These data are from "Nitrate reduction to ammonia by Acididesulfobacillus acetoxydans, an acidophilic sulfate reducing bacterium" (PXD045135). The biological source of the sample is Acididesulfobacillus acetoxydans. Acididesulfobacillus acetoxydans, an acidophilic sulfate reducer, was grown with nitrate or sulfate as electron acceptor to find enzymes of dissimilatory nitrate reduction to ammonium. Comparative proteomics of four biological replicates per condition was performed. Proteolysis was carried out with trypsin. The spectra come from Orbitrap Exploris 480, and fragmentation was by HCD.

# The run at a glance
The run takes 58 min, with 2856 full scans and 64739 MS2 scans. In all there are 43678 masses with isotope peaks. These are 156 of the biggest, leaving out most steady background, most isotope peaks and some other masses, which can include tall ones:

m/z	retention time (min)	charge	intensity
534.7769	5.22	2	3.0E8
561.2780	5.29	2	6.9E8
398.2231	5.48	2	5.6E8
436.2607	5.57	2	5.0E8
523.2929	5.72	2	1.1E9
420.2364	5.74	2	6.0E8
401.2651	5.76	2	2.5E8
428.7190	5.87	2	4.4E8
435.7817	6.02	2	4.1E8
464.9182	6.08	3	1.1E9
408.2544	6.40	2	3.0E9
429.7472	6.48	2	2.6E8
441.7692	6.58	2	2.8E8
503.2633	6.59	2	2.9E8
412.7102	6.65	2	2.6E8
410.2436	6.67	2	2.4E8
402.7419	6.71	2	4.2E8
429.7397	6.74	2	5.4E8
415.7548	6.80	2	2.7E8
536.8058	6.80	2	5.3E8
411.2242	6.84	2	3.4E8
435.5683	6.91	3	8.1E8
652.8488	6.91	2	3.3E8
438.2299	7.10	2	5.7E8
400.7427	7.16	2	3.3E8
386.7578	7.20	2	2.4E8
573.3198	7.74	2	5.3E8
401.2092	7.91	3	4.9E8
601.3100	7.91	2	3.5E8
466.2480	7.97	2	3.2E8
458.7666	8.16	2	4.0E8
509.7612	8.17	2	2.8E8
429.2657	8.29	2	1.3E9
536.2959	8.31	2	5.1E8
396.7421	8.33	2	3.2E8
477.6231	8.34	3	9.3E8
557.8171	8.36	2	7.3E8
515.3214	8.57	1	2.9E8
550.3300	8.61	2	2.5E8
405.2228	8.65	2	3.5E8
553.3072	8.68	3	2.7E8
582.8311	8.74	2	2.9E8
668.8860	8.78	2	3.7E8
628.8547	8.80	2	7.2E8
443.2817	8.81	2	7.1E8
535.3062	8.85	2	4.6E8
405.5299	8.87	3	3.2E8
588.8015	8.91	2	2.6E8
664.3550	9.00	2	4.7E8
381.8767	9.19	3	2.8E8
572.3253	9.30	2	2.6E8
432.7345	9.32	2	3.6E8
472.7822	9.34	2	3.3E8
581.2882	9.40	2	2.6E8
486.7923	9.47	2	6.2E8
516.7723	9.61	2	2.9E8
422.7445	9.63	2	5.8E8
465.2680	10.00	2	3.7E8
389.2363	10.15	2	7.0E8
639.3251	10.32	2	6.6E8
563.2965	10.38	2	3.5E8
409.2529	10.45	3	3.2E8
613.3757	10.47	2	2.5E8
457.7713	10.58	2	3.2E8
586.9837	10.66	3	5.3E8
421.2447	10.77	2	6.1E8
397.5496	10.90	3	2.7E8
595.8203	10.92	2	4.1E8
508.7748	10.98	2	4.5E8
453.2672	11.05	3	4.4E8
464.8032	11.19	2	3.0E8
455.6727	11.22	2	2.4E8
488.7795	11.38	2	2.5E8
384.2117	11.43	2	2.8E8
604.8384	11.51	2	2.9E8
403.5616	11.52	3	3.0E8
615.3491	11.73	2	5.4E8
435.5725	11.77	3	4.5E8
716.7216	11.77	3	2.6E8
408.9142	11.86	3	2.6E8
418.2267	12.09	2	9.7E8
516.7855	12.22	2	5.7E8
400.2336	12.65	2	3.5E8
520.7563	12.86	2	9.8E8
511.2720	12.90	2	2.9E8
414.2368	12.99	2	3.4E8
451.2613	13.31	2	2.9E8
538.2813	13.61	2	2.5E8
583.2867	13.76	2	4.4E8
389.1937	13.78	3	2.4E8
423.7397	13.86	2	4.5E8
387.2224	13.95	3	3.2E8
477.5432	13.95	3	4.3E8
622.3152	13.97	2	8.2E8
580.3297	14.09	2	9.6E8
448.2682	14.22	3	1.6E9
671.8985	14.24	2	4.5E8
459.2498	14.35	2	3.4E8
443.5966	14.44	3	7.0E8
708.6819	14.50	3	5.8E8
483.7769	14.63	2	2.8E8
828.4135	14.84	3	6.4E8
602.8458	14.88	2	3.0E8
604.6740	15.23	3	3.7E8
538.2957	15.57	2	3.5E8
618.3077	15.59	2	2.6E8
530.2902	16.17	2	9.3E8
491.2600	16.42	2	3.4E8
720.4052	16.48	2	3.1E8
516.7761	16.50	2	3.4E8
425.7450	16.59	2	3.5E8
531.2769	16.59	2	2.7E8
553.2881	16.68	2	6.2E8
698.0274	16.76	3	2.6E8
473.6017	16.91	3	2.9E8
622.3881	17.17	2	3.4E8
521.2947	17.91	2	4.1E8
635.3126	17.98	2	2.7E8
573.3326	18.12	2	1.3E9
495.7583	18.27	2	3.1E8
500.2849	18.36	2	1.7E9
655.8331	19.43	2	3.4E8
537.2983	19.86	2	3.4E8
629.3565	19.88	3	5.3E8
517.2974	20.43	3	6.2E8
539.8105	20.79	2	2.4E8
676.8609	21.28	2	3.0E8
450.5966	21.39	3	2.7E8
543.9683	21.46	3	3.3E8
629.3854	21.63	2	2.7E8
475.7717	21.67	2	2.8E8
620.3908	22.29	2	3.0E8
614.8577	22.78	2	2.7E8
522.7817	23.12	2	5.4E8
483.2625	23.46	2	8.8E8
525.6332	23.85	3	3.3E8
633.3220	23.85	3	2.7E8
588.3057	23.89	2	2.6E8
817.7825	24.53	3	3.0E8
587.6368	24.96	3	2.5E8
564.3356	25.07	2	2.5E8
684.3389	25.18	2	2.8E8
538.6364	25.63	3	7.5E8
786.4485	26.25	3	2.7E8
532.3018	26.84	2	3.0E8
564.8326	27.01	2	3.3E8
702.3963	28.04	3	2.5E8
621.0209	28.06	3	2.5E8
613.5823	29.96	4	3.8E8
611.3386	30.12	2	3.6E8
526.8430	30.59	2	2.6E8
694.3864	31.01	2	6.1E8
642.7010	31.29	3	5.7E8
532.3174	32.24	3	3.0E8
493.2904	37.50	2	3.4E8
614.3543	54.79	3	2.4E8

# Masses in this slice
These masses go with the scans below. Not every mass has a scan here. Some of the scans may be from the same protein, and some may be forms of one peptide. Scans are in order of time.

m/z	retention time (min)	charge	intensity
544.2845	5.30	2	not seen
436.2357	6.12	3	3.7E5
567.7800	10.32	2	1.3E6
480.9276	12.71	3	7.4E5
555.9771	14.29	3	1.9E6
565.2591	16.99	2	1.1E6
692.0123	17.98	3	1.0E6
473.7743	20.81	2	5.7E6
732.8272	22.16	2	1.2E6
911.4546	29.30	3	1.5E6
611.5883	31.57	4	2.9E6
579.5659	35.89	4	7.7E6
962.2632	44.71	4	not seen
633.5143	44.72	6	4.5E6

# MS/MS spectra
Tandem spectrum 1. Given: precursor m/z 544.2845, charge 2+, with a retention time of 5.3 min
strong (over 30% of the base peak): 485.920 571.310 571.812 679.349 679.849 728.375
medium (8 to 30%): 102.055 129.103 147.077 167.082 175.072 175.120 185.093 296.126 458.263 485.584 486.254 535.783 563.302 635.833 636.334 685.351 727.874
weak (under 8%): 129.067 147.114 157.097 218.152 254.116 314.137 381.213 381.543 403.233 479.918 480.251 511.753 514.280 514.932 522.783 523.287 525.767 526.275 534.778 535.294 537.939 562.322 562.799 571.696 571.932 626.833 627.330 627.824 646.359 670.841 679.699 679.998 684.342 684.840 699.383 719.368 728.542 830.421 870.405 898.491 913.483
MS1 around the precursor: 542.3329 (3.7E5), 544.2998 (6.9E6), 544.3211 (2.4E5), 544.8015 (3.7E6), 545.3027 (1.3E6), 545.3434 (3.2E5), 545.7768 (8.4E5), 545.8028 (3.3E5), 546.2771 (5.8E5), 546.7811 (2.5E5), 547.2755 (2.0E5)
Possible peptides: {"SAVMHKTDAK": "90%"}
From: Large ribosomal subunit protein bL35 (rpmI, A0A8S0XV25)
Marked peaks: 129.103 -> y1-18; 147.114 -> y1; 218.152 -> y2; 562.322 -> y5; 636.334 -> b6-18; 699.383 -> y6; 830.421 -> y7; 870.405 -> b8

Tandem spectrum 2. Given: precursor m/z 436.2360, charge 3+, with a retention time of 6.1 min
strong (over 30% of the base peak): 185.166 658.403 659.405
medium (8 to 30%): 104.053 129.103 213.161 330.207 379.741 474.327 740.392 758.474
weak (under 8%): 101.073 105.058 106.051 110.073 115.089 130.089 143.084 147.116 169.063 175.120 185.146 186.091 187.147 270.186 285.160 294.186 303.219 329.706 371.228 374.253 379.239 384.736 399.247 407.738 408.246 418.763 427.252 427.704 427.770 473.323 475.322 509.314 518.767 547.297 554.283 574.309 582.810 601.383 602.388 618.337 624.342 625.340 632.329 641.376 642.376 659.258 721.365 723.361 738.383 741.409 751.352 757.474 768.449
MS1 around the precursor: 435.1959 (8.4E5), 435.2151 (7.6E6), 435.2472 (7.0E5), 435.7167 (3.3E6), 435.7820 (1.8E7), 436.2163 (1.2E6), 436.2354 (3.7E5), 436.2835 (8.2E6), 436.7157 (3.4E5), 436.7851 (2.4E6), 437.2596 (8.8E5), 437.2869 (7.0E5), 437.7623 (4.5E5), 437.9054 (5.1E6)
Possible peptides: {"AAAIYREDRNK": "90%"}
From: Ferredoxin hydrogenase (DEACI_0388, A0A8S0VY21)
Marked peaks: 115.089 -> a2; 129.103 -> y1-18; 130.089 -> y1-17; 143.084 -> b2; 147.116 -> y1; 547.297 -> y8(2+); 574.309 -> y9-17(2+); 582.810 -> y9(2+); 618.337 -> y10(2+)
Looks chimeric with: LVGQVAKR (2+, m/z 435.78): 175.120 -> y1; 213.161 -> b2; 270.186 -> b3; 303.219 -> y2; 374.253 -> y3; 473.323 -> y4; 601.383 -> y5; 757.474 -> y7

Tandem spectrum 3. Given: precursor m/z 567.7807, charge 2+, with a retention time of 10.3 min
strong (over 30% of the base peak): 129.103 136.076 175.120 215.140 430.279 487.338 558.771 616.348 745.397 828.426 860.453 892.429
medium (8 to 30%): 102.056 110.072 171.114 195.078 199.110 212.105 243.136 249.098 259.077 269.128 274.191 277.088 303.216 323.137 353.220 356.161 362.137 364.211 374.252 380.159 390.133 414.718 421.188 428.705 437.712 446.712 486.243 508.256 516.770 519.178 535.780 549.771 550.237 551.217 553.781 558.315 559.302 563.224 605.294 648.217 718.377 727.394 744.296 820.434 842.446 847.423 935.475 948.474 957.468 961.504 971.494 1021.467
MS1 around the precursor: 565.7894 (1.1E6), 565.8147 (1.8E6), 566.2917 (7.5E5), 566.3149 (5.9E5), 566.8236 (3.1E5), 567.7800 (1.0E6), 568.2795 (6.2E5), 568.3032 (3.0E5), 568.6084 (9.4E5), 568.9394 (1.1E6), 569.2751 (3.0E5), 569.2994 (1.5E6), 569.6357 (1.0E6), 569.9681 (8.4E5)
Possible peptides: {"LEM(ox)EGEGVVR": "99%"}
From: DNA-directed RNA polymerase subunit alpha (rpoA, A0A8S0W1Z5)
Marked peaks: 102.056 -> E immonium; 175.120 -> y1; 215.140 -> a2; 243.136 -> b2; 259.077 -> internal-EM(ox)-18; 274.191 -> y2; 277.088 -> internal-EM(ox); 414.718 -> y8-64(2+); 430.279 -> y4; 437.712 -> y8-18(2+); 446.712 -> y8(2+); 535.780 -> prec-64(2+); 558.771 -> prec-18(2+); 616.348 -> y6; 744.296 -> b7-18; 745.397 -> y7; 828.426 -> y8-64; 892.429 -> y8; 957.468 -> y9-64; 1021.467 -> y9
Looks chimeric with: GETELTAEER (2+, m/z 567.77): 605.294 -> y5; 718.377 -> y6; 847.423 -> y7; 948.474 -> y8

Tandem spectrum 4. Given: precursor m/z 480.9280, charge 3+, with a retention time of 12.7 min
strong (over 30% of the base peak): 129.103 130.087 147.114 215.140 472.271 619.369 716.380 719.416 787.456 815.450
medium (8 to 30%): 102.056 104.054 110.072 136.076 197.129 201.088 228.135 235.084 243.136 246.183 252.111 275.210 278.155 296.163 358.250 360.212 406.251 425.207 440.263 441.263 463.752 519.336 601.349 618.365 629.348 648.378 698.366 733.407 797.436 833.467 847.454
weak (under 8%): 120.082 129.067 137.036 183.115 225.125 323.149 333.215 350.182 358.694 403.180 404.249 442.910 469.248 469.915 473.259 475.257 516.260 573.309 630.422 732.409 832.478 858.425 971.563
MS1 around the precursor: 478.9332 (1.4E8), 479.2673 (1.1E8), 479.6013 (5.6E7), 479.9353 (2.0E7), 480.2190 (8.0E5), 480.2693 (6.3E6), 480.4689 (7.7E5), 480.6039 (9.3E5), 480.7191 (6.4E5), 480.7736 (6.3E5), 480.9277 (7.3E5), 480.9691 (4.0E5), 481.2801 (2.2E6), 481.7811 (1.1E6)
Possible peptides: {"NHAFTSH(ox)ILEKK": "70%"}
From: Large ribosomal subunit protein bL35 (rpmI, A0A8S0XV25), if the peptide is right
Marked peaks: 102.056 -> E immonium; 110.072 -> H immonium; 120.082 -> F immonium; 129.103 -> y1-18; 130.087 -> y1-17; 147.114 -> y1; 235.084 -> b2-17; 252.111 -> b2; 275.210 -> y2; 323.149 -> b3; 404.249 -> y3; 442.910 -> y11(3+); 475.257 -> prec-17(3+); 630.422 -> y5; 971.563 -> y8

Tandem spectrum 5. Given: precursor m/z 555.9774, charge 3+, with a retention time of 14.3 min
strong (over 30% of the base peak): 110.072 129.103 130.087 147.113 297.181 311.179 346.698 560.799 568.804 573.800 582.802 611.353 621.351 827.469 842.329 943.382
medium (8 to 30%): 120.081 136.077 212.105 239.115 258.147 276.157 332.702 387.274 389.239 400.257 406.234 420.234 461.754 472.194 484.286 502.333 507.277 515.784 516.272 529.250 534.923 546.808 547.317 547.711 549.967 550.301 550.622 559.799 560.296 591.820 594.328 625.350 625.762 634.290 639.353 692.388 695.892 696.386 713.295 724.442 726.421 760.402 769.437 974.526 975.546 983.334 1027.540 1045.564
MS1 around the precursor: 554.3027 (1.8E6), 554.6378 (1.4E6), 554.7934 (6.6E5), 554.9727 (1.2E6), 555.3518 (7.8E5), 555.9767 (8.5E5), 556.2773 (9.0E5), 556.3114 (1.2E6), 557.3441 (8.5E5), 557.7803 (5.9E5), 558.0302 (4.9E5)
Possible peptides: {"IVRN(deam)HAFTSHILEK": "95%"}
From: Large ribosomal subunit protein bL35 (rpmI, A0A8S0XV25)
Marked peaks: 110.072 -> H immonium; 120.081 -> F immonium; 129.103 -> y1-18; 130.087 -> y1-17; 147.113 -> y1; 258.147 -> y2-18; 276.157 -> y2; 311.179 -> b5(2+); 346.698 -> b6(2+); 389.239 -> y3; 420.234 -> b7(2+); 461.754 -> b8-18(2+); 484.286 -> b4; 502.333 -> y4; 549.967 -> prec-18(3+); 550.301 -> prec-17(3+); 573.800 -> b10-18(2+); 582.802 -> b10(2+); 591.820 -> y10(2+); 621.351 -> b5; 639.353 -> b11(2+); 692.388 -> b6; 695.892 -> b12(2+); 726.421 -> y6; 760.402 -> b13(2+); 827.469 -> y7; 974.526 -> y8; 1027.540 -> b9; 1045.564 -> y9

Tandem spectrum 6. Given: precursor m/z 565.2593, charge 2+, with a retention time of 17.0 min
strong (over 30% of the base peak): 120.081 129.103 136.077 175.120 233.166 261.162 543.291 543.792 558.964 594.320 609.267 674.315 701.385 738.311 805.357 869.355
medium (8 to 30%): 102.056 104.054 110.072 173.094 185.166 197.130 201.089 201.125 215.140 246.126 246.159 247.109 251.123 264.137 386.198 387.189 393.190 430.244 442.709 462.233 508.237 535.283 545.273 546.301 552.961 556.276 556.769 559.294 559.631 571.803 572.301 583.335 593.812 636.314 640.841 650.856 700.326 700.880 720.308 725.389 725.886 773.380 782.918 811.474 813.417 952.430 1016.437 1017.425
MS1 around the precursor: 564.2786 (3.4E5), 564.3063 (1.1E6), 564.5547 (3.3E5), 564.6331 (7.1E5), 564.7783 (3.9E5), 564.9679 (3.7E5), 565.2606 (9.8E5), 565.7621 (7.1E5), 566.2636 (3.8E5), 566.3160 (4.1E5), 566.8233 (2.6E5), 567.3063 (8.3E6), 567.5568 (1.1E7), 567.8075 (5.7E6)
Possible peptides: {"LFMEM(ox)SAER": "99%"}
From: DNA-directed RNA polymerase subunit alpha (rpoA, A0A8S0W1Z5)
Marked peaks: 102.056 -> E immonium; 104.054 -> M immonium; 120.081 -> F immonium; 175.120 -> y1; 233.166 -> a2; 261.162 -> b2; 462.233 -> y4; 545.273 -> y5-64; 609.267 -> y5; 674.315 -> y6-64; 720.308 -> y6-18; 738.311 -> y6; 805.357 -> y7-64; 869.355 -> y7; 952.430 -> y8-64; 1016.437 -> y8

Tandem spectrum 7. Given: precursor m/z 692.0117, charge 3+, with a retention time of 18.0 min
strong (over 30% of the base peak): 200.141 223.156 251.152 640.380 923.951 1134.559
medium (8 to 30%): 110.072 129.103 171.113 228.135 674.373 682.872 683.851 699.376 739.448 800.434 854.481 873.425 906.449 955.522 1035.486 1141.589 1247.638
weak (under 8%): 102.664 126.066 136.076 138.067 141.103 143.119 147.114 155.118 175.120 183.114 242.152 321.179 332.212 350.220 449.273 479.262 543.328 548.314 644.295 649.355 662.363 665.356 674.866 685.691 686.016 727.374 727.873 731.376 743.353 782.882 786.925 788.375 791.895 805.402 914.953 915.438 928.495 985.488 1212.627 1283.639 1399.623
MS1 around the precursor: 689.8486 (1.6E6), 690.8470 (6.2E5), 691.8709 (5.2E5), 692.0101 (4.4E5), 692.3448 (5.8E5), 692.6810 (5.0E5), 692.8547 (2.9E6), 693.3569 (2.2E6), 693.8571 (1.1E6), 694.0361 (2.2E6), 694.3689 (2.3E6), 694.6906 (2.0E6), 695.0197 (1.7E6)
Possible peptides: {"NITYEGEESRFAIDKSSK": "90%"}
From: Ferredoxin hydrogenase (DEACI_0388, A0A8S0VY21)
Marked peaks: 129.103 -> y1-18; 136.076 -> Y immonium; 147.114 -> y1; 200.141 -> a2; 228.135 -> b2; 321.179 -> y3; 449.273 -> y4; 686.016 -> prec-18(3+); 727.374 -> y13(2+); 727.873 -> y13(2+) isotope; 782.882 -> y14-18(2+); 791.895 -> y14(2+); 873.425 -> y15(2+); 914.953 -> y16-18(2+); 915.438 -> y16-17(2+); 923.951 -> y16(2+)

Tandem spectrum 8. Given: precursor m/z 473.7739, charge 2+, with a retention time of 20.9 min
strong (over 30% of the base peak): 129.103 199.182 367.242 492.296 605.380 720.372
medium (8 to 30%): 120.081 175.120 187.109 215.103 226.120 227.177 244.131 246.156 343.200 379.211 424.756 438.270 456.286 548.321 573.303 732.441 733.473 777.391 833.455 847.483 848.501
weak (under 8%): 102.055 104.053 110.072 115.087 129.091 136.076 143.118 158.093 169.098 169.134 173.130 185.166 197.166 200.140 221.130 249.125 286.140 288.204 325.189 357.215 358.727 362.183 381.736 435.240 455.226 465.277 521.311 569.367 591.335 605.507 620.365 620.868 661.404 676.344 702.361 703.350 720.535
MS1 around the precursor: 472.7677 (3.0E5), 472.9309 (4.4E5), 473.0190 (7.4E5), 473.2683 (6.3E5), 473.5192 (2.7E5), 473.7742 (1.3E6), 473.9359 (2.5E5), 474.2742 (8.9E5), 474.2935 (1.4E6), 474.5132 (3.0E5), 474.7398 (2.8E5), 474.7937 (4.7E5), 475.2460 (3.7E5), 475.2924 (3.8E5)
Possible peptides: unassigned

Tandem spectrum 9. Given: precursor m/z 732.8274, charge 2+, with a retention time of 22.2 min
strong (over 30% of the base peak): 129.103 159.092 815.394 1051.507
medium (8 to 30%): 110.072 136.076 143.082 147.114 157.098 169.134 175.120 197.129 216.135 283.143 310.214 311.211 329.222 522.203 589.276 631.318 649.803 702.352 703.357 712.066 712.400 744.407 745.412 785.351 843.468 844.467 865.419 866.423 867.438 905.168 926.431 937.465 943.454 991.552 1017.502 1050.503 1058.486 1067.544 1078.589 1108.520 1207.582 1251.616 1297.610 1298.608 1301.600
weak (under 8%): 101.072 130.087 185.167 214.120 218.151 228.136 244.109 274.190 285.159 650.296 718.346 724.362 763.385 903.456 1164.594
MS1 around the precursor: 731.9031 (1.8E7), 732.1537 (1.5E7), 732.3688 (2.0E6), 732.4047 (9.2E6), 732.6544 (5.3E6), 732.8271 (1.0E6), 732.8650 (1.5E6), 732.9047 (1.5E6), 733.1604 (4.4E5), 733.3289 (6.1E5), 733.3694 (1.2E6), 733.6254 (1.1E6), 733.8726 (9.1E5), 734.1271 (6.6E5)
Possible peptides: {"YGWDQPEADEVR": "99%"}
From: Arylformamidase (DEACI_1601, A0A8S0W2S5)
Marked peaks: 101.072 -> Q immonium; 136.076 -> Y immonium; 159.092 -> W immonium; 175.120 -> y1; 274.190 -> y2; 522.203 -> b4; 718.346 -> y6; 815.394 -> y7; 926.431 -> y8-17; 943.454 -> y8; 1058.486 -> y9; 1301.600 -> y11
Looks chimeric with: GVAGVTNAQVDLGKNEAVVSGSAGRDEMAK (4+, m/z 733.38): 147.114 -> y1; 157.098 -> b2; 218.151 -> y2; 228.136 -> b3; 285.159 -> b4; 1108.520 -> y11; 1207.582 -> y12

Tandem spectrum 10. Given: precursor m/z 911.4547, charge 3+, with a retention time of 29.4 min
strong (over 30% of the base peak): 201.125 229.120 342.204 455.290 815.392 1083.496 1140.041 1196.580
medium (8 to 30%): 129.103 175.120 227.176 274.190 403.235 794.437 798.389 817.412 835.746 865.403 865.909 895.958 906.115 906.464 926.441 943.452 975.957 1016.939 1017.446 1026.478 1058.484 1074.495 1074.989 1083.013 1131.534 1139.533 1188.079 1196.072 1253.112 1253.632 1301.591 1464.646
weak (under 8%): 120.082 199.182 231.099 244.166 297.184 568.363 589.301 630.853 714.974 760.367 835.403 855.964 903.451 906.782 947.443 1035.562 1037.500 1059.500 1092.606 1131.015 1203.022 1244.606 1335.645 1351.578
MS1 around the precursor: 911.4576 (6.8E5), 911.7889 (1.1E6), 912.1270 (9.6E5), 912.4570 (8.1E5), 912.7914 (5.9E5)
Against scan 9, the neutral mass is about 1267.70 Da heavier. Recurring here: scan 9's y1, y2, y7, y8, y9 and y11.
Possible peptides: {"DILLINTGYHKYGWDQPEADEVR": "99%"}
From: Arylformamidase (DEACI_1601, A0A8S0W2S5)
Marked peaks: 175.120 -> y1; 199.182 -> internal-IL-28; 201.125 -> a2; 227.176 -> internal-IL; 229.120 -> b2; 274.190 -> y2; 342.204 -> b3; 403.235 -> y3; 455.290 -> b4; 568.363 -> b5; 589.301 -> y5; 815.392 -> y7; 865.403 -> y14(2+); 926.441 -> y8-17; 943.452 -> y8; 1017.446 -> y17-17(2+); 1058.484 -> y9; 1074.495 -> y18-17(2+); 1074.989 -> y18-17(2+) isotope; 1083.013 -> y18(2+); 1131.015 -> y19-17(2+); 1139.533 -> y19(2+); 1196.072 -> y20(2+); 1301.591 -> y11; 1464.646 -> y12

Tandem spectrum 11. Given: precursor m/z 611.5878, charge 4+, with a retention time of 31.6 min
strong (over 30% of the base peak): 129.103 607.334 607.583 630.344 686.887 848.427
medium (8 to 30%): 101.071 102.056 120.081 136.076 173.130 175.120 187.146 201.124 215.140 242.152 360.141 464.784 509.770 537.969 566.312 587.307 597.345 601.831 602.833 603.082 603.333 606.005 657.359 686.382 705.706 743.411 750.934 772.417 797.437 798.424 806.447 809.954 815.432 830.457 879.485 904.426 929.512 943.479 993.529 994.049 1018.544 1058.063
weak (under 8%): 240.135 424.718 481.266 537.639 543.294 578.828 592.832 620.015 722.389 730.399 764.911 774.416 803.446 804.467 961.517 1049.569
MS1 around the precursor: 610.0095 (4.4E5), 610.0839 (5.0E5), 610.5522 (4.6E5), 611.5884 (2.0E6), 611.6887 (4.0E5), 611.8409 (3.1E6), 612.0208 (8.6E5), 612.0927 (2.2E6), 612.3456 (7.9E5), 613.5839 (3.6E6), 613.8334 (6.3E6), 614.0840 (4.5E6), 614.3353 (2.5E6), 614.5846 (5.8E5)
Possible peptides: {"KSLEEVEQKLGALGLGFRKPED": "99%"}
From: DNA-directed RNA polymerase subunit alpha (rpoA, A0A8S0W1Z5)
Marked peaks: 101.071 -> Q immonium; 102.056 -> E immonium; 120.081 -> F immonium; 173.130 -> internal-SL-28; 201.124 -> internal-SL; 242.152 -> internal-LGA; 360.141 -> y3; 424.718 -> y7(2+); 481.266 -> y8(2+); 509.770 -> y9(2+); 566.312 -> y10(2+); 587.307 -> b5; 592.832 -> b10(2+); 601.831 -> y11(2+); 607.334 -> prec-17(4+); 607.583 -> prec-17(4+) isotope; 630.344 -> y12(2+); 686.382 -> b6; 686.887 -> y13(2+); 705.706 -> y19(3+); 743.411 -> y20(3+); 750.934 -> y14(2+); 772.417 -> y21(3+); 806.447 -> y15-17(2+); 815.432 -> b7; 848.427 -> y7; 879.485 -> y16(2+); 943.479 -> b8; 961.517 -> y8; 993.529 -> y18(2+); 1018.544 -> y9; 1058.063 -> y19(2+)

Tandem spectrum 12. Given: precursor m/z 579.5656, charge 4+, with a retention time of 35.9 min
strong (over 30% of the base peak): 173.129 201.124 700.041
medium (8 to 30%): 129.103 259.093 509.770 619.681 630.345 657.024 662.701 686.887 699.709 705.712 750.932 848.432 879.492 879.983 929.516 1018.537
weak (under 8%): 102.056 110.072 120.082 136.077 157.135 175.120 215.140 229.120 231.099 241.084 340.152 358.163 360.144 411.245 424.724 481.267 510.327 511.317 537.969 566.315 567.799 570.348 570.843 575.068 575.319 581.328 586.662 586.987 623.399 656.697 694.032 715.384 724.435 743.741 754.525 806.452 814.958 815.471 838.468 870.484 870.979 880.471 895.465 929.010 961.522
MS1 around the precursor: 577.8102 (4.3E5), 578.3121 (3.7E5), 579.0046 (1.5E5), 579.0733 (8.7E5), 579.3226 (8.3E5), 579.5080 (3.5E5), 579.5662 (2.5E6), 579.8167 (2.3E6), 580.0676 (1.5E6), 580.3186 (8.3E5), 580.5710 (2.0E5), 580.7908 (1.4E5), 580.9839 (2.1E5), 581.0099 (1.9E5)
Against scan 11, the neutral mass is about 128.09 Da lighter. The peaks in common include scan 11's y9, y9(2+), y10(2+), y12(2+), y13(2+), y14(2+), y16(2+) and y19(3+).
Possible peptides: {"SLEEVEQKLGALGLGFRKPED": "99%"}
From: DNA-directed RNA polymerase subunit alpha (rpoA, A0A8S0W1Z5)
Marked peaks: 102.056 -> E immonium; 120.082 -> F immonium; 173.129 -> a2; 201.124 -> b2; 229.120 -> internal-EV; 231.099 -> internal-EE-28; 241.084 -> internal-EE-18; 259.093 -> internal-EE; 340.152 -> internal-EEV-18; 358.163 -> internal-EEV; 360.144 -> y3; 424.724 -> y7(2+); 481.267 -> y8(2+); 509.770 -> y9(2+); 566.315 -> y10(2+); 575.068 -> prec-18(4+); 575.319 -> prec-17(4+); 586.662 -> y16(3+); 619.681 -> y17(3+); 630.345 -> y12(2+); 662.701 -> y18(3+); 686.887 -> y13(2+); 705.712 -> y19(3+); 750.932 -> y14(2+); 806.452 -> y15-17(2+); 814.958 -> y15(2+); 848.432 -> y7; 870.484 -> y16-18(2+); 870.979 -> y16-17(2+); 879.492 -> y16(2+); 929.010 -> y17(2+); 929.516 -> y17(2+) isotope; 961.522 -> y8; 1018.537 -> y9

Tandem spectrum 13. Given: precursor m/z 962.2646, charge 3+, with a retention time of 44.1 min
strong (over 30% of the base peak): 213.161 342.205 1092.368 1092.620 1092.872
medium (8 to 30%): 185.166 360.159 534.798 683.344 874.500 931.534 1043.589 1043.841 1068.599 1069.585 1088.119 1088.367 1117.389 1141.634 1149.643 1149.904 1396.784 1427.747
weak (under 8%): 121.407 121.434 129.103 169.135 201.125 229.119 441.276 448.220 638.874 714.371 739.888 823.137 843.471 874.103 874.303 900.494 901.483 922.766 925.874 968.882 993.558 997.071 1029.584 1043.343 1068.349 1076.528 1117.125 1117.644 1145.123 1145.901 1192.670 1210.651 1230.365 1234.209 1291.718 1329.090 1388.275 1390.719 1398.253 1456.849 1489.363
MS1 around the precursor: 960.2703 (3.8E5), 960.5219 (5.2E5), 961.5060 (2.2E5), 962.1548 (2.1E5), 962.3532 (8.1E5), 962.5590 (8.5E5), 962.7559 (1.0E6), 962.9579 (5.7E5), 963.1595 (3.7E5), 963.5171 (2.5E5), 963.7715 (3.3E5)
Possible peptides: no confident match

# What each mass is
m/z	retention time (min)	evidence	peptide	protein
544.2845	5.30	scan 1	SAVMHKTDAK	rpmI
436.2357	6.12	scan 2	AAAIYREDRNK	Ferredoxin hydrogenase (A0A8S0VY21)
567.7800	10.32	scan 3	LEM(ox)EGEGVVR	rpoA
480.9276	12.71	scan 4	NHAFTSH(ox)ILEKK (uncertain)	rpmI, if the peptide is right
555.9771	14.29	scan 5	IVRN(deam)HAFTSHILEK	rpmI
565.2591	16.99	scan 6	LFMEM(ox)SAER	rpoA
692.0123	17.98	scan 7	NITYEGEESRFAIDKSSK	Ferredoxin hydrogenase (A0A8S0VY21)
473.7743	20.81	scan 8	unassigned	-
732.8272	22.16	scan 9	YGWDQPEADEVR	Arylformamidase (A0A8S0W2S5)
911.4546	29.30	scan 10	DILLINTGYHKYGWDQPEADEVR	Arylformamidase (A0A8S0W2S5)
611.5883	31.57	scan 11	KSLEEVEQKLGALGLGFRKPED	rpoA
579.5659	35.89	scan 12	SLEEVEQKLGALGLGFRKPED	rpoA
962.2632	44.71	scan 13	unassigned	-
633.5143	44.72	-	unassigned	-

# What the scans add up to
- Scans 1 and 5: 2 peptides of Large ribosomal subunit protein bL35 (rpmI, A0A8S0XV25). These scans cover residues 22-35 and 47-56 of its 65 residues. Scan 4 may belong here too.
- Scans 2 and 7: 2 peptides of Ferredoxin hydrogenase (DEACI_0388, A0A8S0VY21). These scans cover residues 126-143 and 529-539 of its 580 residues.
- Scans 3, 6, 11 and 12: 4 peptides of DNA-directed RNA polymerase subunit alpha (rpoA, A0A8S0W1Z5). These scans cover residues 99-108, 136-144 and 294-315 of its 315 residues.
- Scans 9 and 10: 2 peptides of Arylformamidase (DEACI_1601, A0A8S0W2S5). These scans cover residues 113-135 of its 261 residues.